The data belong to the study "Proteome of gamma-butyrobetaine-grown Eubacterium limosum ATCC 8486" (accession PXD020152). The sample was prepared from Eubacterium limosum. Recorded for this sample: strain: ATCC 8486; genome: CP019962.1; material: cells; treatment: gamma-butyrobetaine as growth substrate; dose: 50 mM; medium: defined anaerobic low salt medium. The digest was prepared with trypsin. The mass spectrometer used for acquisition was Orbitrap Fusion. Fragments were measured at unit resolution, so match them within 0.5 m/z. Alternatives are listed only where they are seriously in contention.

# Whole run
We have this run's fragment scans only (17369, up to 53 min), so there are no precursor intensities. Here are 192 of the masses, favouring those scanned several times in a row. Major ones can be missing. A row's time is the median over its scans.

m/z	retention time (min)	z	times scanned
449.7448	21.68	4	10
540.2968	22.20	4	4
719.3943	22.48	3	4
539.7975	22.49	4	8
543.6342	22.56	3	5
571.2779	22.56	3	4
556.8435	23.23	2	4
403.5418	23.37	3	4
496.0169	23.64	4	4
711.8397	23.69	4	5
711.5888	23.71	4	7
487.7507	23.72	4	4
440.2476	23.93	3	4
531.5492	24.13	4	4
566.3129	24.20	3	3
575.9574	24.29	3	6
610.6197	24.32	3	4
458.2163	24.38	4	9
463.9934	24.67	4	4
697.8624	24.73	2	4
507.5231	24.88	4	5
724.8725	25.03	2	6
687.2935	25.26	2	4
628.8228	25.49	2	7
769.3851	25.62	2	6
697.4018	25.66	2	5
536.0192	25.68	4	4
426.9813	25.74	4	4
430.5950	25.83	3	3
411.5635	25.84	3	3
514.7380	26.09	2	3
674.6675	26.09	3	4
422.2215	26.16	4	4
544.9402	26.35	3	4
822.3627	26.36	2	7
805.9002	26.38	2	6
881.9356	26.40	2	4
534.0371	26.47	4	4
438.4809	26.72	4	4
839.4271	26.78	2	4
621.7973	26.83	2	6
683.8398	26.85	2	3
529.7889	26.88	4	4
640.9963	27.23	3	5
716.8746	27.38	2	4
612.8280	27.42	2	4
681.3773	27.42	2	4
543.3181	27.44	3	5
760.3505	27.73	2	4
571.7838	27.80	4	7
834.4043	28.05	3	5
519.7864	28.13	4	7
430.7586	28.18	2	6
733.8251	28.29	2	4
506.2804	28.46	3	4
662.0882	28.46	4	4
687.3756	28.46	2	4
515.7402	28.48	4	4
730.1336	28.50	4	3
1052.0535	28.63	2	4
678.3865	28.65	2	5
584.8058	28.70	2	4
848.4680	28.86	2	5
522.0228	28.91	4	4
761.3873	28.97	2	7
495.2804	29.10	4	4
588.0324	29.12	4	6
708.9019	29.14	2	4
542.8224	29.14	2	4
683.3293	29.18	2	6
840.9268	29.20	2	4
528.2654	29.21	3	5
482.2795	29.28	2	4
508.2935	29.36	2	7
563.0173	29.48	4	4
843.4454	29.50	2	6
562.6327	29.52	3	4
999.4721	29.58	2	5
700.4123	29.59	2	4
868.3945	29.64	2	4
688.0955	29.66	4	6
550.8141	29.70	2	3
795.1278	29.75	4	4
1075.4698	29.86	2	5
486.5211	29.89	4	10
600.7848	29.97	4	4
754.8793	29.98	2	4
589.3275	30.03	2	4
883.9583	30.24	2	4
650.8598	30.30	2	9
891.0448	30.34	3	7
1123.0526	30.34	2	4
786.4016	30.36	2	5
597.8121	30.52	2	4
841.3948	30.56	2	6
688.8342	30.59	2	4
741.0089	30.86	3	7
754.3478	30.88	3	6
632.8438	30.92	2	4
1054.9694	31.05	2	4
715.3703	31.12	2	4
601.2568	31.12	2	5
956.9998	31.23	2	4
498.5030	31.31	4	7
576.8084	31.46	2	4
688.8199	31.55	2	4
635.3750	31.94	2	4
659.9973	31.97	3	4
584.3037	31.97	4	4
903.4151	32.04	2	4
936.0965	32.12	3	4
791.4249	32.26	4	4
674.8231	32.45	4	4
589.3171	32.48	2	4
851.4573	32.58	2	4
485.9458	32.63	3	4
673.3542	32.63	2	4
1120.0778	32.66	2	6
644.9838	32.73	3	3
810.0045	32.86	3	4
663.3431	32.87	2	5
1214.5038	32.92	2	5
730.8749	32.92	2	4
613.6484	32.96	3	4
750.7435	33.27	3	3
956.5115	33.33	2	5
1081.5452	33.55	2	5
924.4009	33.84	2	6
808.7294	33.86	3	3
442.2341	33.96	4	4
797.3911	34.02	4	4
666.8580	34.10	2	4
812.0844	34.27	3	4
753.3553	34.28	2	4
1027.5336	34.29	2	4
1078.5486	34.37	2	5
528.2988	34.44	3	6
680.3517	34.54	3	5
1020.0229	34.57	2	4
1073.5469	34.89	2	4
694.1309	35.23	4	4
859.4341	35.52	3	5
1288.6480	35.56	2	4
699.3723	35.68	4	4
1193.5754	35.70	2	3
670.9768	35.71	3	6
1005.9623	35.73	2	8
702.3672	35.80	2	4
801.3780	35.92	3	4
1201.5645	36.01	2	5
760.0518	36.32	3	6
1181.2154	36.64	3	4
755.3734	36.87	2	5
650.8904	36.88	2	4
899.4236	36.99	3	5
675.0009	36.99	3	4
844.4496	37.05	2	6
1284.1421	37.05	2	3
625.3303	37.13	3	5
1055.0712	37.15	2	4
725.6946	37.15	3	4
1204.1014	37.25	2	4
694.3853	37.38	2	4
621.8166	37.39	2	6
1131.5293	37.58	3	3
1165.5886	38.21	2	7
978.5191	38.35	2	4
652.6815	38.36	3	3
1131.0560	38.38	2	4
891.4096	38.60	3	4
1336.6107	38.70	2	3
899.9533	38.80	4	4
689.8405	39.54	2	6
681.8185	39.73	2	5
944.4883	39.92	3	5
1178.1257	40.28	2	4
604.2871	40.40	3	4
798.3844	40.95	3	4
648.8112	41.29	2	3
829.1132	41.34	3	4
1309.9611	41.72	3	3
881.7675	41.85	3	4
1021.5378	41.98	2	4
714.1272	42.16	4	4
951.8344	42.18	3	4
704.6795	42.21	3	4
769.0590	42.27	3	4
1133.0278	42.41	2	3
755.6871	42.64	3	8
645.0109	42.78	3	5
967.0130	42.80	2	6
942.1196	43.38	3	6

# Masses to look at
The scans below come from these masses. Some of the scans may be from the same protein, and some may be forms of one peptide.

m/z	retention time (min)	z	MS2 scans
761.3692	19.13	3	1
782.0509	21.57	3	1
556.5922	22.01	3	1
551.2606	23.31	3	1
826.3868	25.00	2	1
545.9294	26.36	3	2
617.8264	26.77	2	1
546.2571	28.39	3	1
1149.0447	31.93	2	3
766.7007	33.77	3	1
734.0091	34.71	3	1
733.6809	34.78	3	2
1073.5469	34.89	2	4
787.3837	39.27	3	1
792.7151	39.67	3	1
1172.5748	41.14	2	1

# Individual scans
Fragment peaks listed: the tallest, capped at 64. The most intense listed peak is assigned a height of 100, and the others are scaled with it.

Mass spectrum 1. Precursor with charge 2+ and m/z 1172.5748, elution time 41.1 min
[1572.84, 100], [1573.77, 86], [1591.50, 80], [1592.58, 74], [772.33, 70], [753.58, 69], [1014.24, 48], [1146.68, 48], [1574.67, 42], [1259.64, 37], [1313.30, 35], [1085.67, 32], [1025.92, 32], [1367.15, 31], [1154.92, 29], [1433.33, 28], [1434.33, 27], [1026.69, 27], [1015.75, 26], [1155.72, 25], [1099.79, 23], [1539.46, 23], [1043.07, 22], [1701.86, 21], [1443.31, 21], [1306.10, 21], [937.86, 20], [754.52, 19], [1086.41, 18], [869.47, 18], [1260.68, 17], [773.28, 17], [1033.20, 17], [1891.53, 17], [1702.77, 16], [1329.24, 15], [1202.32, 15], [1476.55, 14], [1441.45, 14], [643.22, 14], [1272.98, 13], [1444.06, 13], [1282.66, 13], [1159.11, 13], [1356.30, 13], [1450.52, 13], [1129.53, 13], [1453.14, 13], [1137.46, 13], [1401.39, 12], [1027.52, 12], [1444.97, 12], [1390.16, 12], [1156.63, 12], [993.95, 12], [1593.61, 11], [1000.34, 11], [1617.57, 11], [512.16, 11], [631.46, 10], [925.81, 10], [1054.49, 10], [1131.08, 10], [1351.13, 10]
What each peak is: 512.16 b5; 643.22 b6; 753.58 y7; 754.52 y7 isotope; 772.33 b7; 773.28 b7 isotope; 869.47 b8; 1014.24 y18++; 1015.75 y9; 1043.07 b19++; 1259.64 y11; 1260.68 y11 isotope; 1476.55 b13; 1572.84 y14; 1573.77 y14 isotope; 1591.50 b14; 1592.58 b14 isotope; 1701.86 y15; 1702.77 y15 isotope
Possible identities:
#1 GMEHGMEPTDMLFDPLALVIK | confident, 98%

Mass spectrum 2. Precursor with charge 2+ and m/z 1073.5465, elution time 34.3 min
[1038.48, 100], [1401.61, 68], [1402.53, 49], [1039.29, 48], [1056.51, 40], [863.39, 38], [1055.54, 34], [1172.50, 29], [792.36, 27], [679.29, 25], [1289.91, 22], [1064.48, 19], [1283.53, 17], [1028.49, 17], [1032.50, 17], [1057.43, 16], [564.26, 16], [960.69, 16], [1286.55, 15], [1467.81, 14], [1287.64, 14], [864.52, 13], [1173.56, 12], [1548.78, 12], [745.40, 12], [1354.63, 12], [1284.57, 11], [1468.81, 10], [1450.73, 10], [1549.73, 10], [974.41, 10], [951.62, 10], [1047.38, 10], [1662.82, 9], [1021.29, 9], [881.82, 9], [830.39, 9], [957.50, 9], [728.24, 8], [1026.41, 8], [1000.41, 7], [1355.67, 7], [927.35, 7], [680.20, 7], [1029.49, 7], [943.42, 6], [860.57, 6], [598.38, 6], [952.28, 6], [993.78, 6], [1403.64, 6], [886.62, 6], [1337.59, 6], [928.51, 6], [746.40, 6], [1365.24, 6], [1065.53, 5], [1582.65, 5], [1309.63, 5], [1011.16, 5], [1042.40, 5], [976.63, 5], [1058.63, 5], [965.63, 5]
What each peak is: 564.26 y5; 598.38 b5; 679.29 y6; 680.20 y6 isotope; 728.24 b6-NH3; 745.40 b6; 746.40 b6 isotope; 792.36 y7; 860.57 b7; 863.39 y8; 864.52 y8 isotope; 951.62 y17-H2O++; 957.50 b8-NH3; 960.69 y17++; 974.41 b8; 976.63 y9; 1055.54 b9-H2O or y10-H2O; 1056.51 b9-NH3 or y10-NH3; 1064.48 prec-H2O++; 1172.50 y11; 1173.56 y11 isotope; 1283.53 b11; 1284.57 b11 isotope; 1286.55 y12; 1287.64 y12 isotope; 1337.59 b12-NH3; 1354.63 b12; 1355.67 b12 isotope; 1401.61 y13; 1402.53 y13 isotope; 1450.73 b13-NH3; 1467.81 b13; 1468.81 b13 isotope; 1548.78 y14; 1549.73 y14 isotope; 1582.65 b14; 1662.82 y15
Possible identities:
#1 LLQENFDNVPLALDTANMK | confident, 99%

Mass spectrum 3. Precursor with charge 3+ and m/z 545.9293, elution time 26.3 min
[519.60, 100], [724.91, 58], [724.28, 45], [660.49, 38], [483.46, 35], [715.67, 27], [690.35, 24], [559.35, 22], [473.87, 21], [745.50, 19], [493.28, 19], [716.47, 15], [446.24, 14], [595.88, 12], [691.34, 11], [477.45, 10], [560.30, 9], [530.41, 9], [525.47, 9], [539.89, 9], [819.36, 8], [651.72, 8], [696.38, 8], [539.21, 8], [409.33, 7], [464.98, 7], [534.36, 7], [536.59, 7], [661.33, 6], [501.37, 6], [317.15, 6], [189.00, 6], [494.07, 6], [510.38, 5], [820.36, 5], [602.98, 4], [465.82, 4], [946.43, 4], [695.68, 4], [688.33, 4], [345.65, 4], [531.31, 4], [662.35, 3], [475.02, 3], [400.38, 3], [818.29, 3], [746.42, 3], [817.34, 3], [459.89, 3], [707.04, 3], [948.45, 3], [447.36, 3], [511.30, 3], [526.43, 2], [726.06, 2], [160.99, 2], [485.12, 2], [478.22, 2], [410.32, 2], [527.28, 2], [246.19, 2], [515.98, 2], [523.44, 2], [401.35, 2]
What each peak is: 160.99 a2; 189.00 b2; 246.19 y2; 345.65 y6++; 409.33 b7++; 446.24 y4; 447.36 y4 isotope; 473.87 b8++; 483.46 y12+++; 530.41 b9-H2O++ or y9-NH3++; 559.35 y5; 595.88 b10++; 602.98 y10++; 660.49 y11++ or b11++; 688.33 b6; 690.35 y6; 691.34 y6 isotope; 724.28 y12++; 745.50 b13++; 817.34 b7; 819.36 y7; 820.36 y7 isotope; 946.43 b8; 948.45 y8
Possible identities:
#1 GMQDKQEEMLEAVK | confident, 99%

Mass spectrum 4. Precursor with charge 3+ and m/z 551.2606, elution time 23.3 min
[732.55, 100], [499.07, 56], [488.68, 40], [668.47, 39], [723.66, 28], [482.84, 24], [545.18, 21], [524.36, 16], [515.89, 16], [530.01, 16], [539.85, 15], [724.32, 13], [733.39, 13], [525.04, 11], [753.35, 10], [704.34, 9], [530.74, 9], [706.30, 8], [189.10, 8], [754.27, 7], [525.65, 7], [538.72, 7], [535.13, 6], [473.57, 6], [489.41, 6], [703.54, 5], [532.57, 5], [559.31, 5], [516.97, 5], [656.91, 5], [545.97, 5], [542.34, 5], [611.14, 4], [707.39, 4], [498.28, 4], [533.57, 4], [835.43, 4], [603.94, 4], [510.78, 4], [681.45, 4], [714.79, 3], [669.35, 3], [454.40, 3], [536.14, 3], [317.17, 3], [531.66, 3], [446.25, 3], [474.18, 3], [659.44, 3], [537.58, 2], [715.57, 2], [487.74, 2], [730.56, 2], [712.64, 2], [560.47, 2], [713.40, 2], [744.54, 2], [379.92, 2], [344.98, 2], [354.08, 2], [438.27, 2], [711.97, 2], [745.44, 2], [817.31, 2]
Against scan 3, this peptide measures about 15.99 Da heavier. Shared peaks include that scan's b2, b7, y4 and y5. Moved by the same mass, divided by the ion's charge: scan 3's b10++ to 603.94, b13++ to 753.35, y6 to 706.30, y7 to 835.43, y12++ to 732.55.
What each peak is: 189.10 b2; 446.25 y4; 482.84 y8++; 488.68 y12+++; 559.31 y5; 560.47 y5 isotope; 603.94 b10++; 668.47 y11++ or b11++; 706.30 y6; 707.39 y6 isotope; 732.55 y12++; 753.35 b13++; 817.31 b7; 835.43 y7
Possible identities:
#1 GMQDKQEEM[Oxidation]LEAVK | confident, 99%

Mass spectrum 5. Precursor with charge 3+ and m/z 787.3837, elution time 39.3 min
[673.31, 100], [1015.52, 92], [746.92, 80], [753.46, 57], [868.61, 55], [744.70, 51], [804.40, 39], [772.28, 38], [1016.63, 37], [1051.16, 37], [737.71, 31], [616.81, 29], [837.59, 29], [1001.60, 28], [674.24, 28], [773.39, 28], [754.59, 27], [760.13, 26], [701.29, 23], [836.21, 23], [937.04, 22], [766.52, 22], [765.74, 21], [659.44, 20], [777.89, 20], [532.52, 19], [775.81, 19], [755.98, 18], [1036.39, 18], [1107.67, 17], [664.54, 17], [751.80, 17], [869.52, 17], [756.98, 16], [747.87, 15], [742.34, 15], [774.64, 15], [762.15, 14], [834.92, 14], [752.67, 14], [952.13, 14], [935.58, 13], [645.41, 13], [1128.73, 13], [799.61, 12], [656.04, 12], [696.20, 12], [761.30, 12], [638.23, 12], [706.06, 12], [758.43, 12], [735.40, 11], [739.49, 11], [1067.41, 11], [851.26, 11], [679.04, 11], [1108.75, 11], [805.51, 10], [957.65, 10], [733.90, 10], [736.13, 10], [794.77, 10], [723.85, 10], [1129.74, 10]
Against scan 1, this peptide measures about 15.99 Da heavier. Shared peaks include scan 1's b7, y7 and y9. Shifted by that mass, divided by the ion's charge: scan 1's b19++ to 1051.16.
What each peak is: 616.81 b11++; 673.31 b12++; 696.20 y12++; 753.46 y7; 754.59 y7 isotope; 772.28 b7; 804.40 b14++; 868.61 y8; 869.52 y8 isotope; 1001.60 b18++; 1015.52 y9; 1016.63 y9 isotope; 1051.16 b19++; 1107.67 b20++; 1128.73 y10; 1129.74 y10 isotope
Possible identities:
#1 GMEHGMEPTDM[Oxidation]LFDPLALVIK | confident, 98%

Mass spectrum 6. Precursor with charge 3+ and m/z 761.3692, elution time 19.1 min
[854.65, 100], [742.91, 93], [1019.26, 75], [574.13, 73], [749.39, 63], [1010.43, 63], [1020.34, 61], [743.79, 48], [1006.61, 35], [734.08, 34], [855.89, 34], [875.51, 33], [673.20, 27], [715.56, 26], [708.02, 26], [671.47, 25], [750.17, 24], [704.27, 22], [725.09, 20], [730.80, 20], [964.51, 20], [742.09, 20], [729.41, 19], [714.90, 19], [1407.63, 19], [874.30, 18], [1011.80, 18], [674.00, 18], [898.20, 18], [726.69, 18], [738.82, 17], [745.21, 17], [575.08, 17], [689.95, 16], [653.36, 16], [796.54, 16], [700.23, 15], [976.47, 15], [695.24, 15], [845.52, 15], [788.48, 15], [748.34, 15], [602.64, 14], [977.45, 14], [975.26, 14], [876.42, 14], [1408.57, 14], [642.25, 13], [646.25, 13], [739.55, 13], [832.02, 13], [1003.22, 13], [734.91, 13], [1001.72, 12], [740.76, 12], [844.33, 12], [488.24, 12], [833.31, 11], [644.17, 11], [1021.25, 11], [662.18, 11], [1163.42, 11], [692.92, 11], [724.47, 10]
What each peak is: 574.13 y6; 575.08 y6 isotope; 602.64 y12++; 653.36 y13++; 673.20 y7; 704.27 b13++ or y14++; 845.52 y17++ or b16-H2O++; 854.65 b16++; 874.30 y9; 875.51 b8; 876.42 b8 isotope; 898.20 b17++; 976.47 b9; 1019.26 y20++ or b20++; 1407.63 b13; 1408.57 b13 isotope
Possible identities:
#1 MITDMGLLTTC[Carbamidomethyl]GLSNVSN[Deamidated]GAPK as its M+1 isotope | possible, 45%

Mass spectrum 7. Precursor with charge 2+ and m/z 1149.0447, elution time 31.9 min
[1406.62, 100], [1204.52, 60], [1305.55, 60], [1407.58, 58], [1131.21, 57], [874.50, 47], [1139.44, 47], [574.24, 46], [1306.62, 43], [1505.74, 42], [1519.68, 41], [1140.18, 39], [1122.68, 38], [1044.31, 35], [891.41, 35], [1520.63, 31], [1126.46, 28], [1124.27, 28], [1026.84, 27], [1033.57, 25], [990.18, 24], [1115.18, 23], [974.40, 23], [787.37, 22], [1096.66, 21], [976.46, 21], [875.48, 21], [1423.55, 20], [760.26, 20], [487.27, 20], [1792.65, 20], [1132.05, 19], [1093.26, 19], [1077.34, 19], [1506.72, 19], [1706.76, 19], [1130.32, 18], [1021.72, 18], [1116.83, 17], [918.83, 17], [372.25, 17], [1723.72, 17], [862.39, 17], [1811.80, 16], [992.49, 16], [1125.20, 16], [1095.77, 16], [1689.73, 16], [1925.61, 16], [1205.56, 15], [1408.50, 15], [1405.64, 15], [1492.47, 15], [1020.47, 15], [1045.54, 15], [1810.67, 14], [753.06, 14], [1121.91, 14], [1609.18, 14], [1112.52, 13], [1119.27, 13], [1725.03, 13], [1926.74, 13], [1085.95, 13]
What each peak is: 372.25 y4; 487.27 y5; 574.24 y6; 760.26 b7-H2O; 787.37 y8; 874.50 y9; 875.48 y9 isotope; 891.41 b8; 918.83 y18++; 974.40 b9-H2O; 976.46 y19++; 992.49 b9; 1044.31 y11; 1140.18 prec-H2O++; 1204.52 y12; 1205.56 y12 isotope; 1305.55 y13; 1306.62 y13 isotope; 1405.64 b13-H2O; 1406.62 y14; 1407.58 y14 isotope; 1423.55 b13; 1519.68 y15; 1520.63 y15 isotope; 1689.73 y17; 1706.76 b16-NH3; 1723.72 b16; 1810.67 b17; 1811.80 b17 isotope
Possible identities:
#1 MITDM[Oxidation]GLLTTC[Carbamidomethyl]GLSNVSN[Deamidated]GAPK | probable, 95%

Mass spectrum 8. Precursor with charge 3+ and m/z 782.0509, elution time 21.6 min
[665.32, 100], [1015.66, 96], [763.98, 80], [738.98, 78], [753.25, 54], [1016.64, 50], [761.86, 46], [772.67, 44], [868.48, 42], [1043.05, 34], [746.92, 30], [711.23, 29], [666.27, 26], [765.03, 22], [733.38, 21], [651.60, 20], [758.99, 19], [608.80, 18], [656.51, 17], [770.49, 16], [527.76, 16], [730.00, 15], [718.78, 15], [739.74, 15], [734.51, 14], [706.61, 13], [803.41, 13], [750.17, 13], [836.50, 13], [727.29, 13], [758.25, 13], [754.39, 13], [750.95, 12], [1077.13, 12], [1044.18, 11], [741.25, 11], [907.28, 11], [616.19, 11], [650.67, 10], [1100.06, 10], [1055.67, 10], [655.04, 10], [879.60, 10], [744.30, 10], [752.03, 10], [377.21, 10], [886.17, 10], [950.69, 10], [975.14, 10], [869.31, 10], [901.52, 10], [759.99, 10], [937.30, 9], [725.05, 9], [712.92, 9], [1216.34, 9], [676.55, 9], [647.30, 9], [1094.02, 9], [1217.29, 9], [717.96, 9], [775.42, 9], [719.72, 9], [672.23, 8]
The same neutral mass as scan 1, at another charge, but 20 min earlier. Recurring here: scan 1's b19++, y7 and y9.
What each peak is: 608.80 b11++; 656.51 y6; 665.32 b12++; 753.25 y7; 754.39 y7 isotope; 868.48 y8; 901.52 b16++; 1015.66 y9; 1016.64 y9 isotope; 1043.05 b19++; 1216.34 b11; 1217.29 b11 isotope
Possible identities:
#1 GMEHGMEPTDMLFDPLALVIK | confident, 99%

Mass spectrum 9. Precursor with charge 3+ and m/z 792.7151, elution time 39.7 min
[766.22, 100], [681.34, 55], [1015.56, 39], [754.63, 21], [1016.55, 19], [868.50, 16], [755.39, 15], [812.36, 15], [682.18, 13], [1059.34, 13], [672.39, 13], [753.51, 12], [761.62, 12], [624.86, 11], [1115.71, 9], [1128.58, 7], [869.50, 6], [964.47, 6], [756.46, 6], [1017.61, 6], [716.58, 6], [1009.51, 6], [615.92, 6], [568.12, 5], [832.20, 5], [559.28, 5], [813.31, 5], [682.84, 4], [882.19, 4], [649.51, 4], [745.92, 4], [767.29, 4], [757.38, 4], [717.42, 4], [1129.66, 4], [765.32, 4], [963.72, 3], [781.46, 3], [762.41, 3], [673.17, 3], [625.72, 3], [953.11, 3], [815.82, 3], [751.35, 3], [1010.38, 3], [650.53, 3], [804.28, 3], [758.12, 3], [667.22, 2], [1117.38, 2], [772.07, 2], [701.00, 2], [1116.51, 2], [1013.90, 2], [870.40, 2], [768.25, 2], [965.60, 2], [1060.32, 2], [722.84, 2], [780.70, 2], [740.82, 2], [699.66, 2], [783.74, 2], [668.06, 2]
Against scan 5, the neutral mass is about 15.99 Da heavier. Recurring here: that scan's y7, y8, y9 and y10. Moved by the same mass, divided by the ion's charge: that scan's b11++ to 624.86, b12++ to 681.34, b14++ to 812.36, b19++ to 1059.34, b20++ to 1115.71.
What each peak is: 624.86 b11++; 672.39 b12-H2O++; 681.34 b12++; 753.51 y7; 754.63 b13++; 804.28 b7; 812.36 b14++; 868.50 y8; 869.50 y8 isotope; 1015.56 y9; 1016.55 y9 isotope; 1059.34 b19++; 1115.71 b20++; 1117.38 b10; 1128.58 y10; 1129.66 y10 isotope
Possible identities:
#1 GM[Oxidation]EHGM[Oxidation]EPTDMLFDPLALVIK | probable, 95%

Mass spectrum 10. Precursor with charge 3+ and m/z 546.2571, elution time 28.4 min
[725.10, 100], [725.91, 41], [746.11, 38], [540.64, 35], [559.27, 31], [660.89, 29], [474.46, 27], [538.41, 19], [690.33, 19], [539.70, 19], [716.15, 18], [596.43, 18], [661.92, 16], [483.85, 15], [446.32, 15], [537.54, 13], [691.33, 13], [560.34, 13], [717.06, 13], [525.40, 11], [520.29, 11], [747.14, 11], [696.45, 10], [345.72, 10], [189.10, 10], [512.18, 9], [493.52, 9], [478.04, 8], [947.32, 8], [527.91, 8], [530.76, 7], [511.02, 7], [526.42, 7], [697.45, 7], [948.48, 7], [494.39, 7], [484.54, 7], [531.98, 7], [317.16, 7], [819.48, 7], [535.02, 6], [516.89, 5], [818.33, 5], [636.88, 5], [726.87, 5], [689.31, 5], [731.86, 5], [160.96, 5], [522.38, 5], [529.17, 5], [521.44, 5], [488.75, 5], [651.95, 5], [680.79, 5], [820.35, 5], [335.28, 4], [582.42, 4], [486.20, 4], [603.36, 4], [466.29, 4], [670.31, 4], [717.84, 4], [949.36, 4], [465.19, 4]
Against scan 3, this peptide measures about 0.98 Da heavier. Shared peaks include scan 3's b2, y4, y5, y6, y7, y10++ and y12+++.
What each peak is: 189.10 b2; 446.32 y4; 474.46 b8++; 483.85 y12+++; 539.70 b9++ or y9++; 540.64 prec-H2O+++; 559.27 y5; 596.43 b10++; 603.36 y10++; 660.89 y11++ or b11++; 689.31 b6; 690.33 y6; 696.45 b12++; 725.10 y12++; 746.11 b13++; 818.33 b7; 819.48 y7; 947.32 b8
Possible identities:
#1 GMQDKQ[Deamidated]EEMLEAVK | likely, 75%
#2 GMQ[Deamidated]DKQEEMLEAVK | unlikely, 25%
These differ only in where the modification sits.

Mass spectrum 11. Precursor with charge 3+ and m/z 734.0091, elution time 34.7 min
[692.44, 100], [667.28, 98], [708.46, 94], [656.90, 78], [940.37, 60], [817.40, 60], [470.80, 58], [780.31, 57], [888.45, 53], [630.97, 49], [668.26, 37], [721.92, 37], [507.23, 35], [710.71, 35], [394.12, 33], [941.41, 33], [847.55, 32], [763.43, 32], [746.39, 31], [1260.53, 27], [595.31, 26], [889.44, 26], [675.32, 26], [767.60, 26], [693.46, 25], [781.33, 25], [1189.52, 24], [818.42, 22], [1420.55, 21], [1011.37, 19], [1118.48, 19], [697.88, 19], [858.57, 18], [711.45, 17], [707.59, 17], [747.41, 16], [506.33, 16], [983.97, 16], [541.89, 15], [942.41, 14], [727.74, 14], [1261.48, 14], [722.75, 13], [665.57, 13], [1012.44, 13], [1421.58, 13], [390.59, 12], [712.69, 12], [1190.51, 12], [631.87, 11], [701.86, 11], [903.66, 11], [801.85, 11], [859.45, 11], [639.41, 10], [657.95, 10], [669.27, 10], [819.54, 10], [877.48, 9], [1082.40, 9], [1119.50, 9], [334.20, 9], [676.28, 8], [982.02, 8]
What each peak is: 334.20 b3 or y5++; 394.12 y3; 470.80 y7++; 506.33 y8++; 507.23 y4; 541.89 y9++; 595.31 b12++; 630.97 b13++; 656.90 y11++; 667.28 y5; 668.26 y5 isotope; 675.32 b6; 676.28 b6 isotope; 692.44 y12++; 701.86 b14-H2O++; 710.71 b14++; 727.74 y13++; 746.39 b7; 747.41 b7 isotope; 763.43 y14++; 767.60 b15++; 780.31 y6; 781.33 y6 isotope; 817.40 b8; 818.42 b8 isotope; 847.55 b16++; 877.48 y16++; 888.45 b9; 889.44 b9 isotope; 940.37 y7; 941.41 y7 isotope; 983.97 b18++; 1011.37 y8; 1012.44 y8 isotope; 1082.40 y9; 1118.48 b11; 1119.50 b11 isotope; 1189.52 b12; 1190.51 b12 isotope; 1260.53 b13; 1261.48 b13 isotope; 1420.55 b14; 1421.58 b14 isotope
Possible identities:
#1 IGYLDLAAAN[Deamidated]DAAC[Carbamidomethyl]IC[Carbamidomethyl]LC[Carbamidomethyl]SK | probable, 95%

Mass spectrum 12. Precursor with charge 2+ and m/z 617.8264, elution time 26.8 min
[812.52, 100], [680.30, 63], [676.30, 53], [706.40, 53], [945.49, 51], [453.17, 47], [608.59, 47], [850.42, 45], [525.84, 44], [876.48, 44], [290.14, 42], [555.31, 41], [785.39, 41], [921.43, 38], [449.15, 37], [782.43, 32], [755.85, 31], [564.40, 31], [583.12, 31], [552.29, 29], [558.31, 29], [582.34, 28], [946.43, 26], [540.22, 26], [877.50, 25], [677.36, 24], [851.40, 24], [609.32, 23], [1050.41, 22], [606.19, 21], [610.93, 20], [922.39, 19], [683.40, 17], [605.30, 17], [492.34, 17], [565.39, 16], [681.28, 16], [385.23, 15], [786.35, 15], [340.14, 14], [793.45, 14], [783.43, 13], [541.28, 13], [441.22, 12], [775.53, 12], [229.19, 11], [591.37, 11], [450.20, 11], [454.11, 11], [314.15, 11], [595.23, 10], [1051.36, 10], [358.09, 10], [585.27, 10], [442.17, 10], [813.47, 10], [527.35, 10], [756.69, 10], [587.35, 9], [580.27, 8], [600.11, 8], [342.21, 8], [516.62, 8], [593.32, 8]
What each peak is: 290.14 y2; 314.15 b3; 342.21 b7++; 385.23 b4; 453.17 y3; 454.11 y3 isotope; 516.62 y9-H2O++; 525.84 y9++; 527.35 a6; 552.29 y4; 555.31 b6; 582.34 y10++; 608.59 prec-H2O++; 680.30 y5; 681.28 y5 isotope; 683.40 b7; 782.43 b8; 783.43 b8 isotope; 793.45 y6; 850.42 y7; 851.40 y7 isotope; 921.43 y8; 922.39 y8 isotope; 945.49 b9; 946.43 b9 isotope; 1050.41 y9; 1051.36 y9 isotope
Possible identities:
#1 AIEAGIQVYN[Deamidated]R | confident, 98%

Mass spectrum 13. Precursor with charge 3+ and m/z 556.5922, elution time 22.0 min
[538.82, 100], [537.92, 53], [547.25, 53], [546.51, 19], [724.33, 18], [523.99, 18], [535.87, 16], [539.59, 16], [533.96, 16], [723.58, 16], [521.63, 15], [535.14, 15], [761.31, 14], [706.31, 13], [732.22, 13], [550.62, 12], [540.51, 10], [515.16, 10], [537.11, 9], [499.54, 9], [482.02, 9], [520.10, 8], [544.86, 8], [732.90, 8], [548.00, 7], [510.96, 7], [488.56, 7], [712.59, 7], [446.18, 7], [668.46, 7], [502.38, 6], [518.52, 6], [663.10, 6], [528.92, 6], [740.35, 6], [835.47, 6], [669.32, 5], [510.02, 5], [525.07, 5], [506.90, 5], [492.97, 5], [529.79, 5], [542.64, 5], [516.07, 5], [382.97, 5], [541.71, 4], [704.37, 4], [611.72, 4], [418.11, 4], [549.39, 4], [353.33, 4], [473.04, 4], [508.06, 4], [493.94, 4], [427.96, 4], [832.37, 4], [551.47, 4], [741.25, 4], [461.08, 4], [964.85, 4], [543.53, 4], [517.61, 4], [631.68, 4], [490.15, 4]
Against scan 4, the neutral mass is about 15.99 Da heavier. The peaks in common include that scan's y6, y7 and y12++. Shifted by that mass, divided by the ion's charge: scan 4's b13++ to 761.31.
What each peak is: 482.02 b8++; 537.92 y13+++ or y9-H2O++; 547.25 y9++; 550.62 prec-H2O+++; 704.37 b6; 706.31 y6; 723.58 y12-H2O++; 732.22 y12++; 761.31 b13++; 835.47 y7
Possible identities:
#1 GM[Oxidation]QDKQEEM[Oxidation]LEAVK | confident, 99%

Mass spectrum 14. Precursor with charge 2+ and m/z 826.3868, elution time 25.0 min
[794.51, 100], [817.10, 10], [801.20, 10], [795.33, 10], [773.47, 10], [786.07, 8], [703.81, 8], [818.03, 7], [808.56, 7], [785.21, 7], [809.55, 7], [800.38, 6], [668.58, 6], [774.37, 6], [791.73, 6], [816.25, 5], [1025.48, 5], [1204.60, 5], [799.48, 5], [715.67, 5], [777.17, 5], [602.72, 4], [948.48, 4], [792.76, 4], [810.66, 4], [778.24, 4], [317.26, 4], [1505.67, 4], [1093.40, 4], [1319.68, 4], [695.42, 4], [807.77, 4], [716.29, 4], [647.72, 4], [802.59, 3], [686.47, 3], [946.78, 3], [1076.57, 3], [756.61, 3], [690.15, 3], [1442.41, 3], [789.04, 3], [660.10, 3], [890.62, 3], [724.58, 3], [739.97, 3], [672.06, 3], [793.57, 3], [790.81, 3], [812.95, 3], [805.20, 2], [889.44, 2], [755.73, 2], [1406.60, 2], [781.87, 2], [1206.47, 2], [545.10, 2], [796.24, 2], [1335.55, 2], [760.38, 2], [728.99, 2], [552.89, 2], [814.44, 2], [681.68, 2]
What each peak is: 317.26 y3; 801.20 y7-H2O; 816.25 b7-NH3; 817.10 prec-H2O++; 948.48 y8; 1093.40 b9; 1204.60 y10; 1206.47 b10; 1319.68 y11; 1335.55 b11; 1406.60 b12; 1505.67 b13
Possible identities:
#1 GM[Oxidation]QDKQEEMLEAVK | confident, 99%

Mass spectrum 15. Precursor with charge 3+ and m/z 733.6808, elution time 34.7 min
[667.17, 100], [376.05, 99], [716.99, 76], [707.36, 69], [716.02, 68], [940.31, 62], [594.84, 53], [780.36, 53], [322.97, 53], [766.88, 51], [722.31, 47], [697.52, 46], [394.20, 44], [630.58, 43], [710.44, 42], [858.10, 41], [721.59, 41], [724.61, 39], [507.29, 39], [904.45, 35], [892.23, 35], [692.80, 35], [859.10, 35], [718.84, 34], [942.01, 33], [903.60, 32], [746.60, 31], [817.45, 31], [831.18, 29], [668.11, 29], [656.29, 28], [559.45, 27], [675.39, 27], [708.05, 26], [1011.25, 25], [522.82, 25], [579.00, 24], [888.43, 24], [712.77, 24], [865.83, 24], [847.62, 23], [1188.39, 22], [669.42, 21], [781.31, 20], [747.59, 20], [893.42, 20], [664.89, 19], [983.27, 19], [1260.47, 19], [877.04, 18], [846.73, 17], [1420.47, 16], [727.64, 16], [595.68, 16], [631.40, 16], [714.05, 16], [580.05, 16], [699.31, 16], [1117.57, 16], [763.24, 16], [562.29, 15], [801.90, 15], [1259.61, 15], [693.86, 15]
Against scan 11, the neutral mass is about 0.98 Da lighter. Recurring here: that scan's b13++, b14++, y3, y4, y5, y6, y7 and y16++.
What each peak is: 394.20 y3; 507.29 y4; 559.45 b11++; 562.29 b5; 594.84 b12++; 630.58 b13++; 656.29 y11++; 667.17 y5; 668.11 y5 isotope; 675.39 b6; 710.44 b14++; 763.24 y14++ or y6-NH3; 766.88 b15++; 780.36 y6; 781.31 y6 isotope; 817.45 b8; 846.73 b16++; 877.04 y16++; 888.43 b9; 903.60 b17++; 940.31 y7; 1117.57 b11; 1259.61 b13
Possible identities:
#1 IGYLDLAAANDAAC[Carbamidomethyl]IC[Carbamidomethyl]LC[Carbamidomethyl]SK | confident, 99%

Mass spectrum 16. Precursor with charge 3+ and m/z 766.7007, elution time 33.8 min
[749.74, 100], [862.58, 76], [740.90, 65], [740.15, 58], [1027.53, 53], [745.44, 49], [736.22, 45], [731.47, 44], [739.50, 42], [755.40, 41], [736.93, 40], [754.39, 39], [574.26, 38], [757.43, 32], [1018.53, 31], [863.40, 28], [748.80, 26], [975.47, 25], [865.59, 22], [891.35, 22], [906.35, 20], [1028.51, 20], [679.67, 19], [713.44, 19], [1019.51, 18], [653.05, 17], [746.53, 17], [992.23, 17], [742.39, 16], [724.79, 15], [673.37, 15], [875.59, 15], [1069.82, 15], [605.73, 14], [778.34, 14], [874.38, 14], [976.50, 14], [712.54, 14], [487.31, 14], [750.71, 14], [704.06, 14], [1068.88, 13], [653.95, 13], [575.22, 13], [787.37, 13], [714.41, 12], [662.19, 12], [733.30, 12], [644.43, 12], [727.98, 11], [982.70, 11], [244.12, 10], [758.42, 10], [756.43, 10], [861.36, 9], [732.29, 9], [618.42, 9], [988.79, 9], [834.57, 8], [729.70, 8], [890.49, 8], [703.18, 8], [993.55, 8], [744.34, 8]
What each peak is: -
Possible identities: unassigned

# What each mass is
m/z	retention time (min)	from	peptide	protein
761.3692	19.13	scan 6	MITDMGLLTTC[Carbamidomethyl]GLSNVSN[Deamidated]GAPK as its M+1 isotope (only a guess)	acsE, if the peptide is right
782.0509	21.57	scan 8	GMEHGMEPTDMLFDPLALVIK	acsE
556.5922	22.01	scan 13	GM[Oxidation]QDKQEEM[Oxidation]LEAVK	acsE
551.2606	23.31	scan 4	GMQDKQEEM[Oxidation]LEAVK	acsE
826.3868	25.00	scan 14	GM[Oxidation]QDKQEEMLEAVK	acsE
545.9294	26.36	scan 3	GMQDKQEEMLEAVK	acsE
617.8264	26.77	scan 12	AIEAGIQVYN[Deamidated]R	acsE
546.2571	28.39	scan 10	GMQDKQ[Deamidated]EEMLEAVK (site uncertain)	acsE
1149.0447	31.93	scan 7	MITDM[Oxidation]GLLTTC[Carbamidomethyl]GLSNVSN[Deamidated]GAPK	acsE
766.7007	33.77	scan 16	unknown	-
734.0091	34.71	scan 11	IGYLDLAAAN[Deamidated]DAAC[Carbamidomethyl]IC[Carbamidomethyl]LC[Carbamidomethyl]SK	acsE
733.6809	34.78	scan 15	IGYLDLAAANDAAC[Carbamidomethyl]IC[Carbamidomethyl]LC[Carbamidomethyl]SK	acsE
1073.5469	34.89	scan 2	LLQENFDNVPLALDTANMK	acsE
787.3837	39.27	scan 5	GMEHGMEPTDM[Oxidation]LFDPLALVIK	acsE
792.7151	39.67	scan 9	GM[Oxidation]EHGM[Oxidation]EPTDMLFDPLALVIK	acsE
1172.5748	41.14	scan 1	GMEHGMEPTDMLFDPLALVIK	acsE

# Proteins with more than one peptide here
- Scans 1, 2, 3, 4, 5, 7, 8, 9, 10, 11, 12, 13, 14 and 15: 6 peptides of Carbon monoxide dehydrogenase (acsE, A0A0U3EME7). These scans cover residues 66-95, 111-130 and 151-207 of its 261 residues. Scan 6 may belong here too.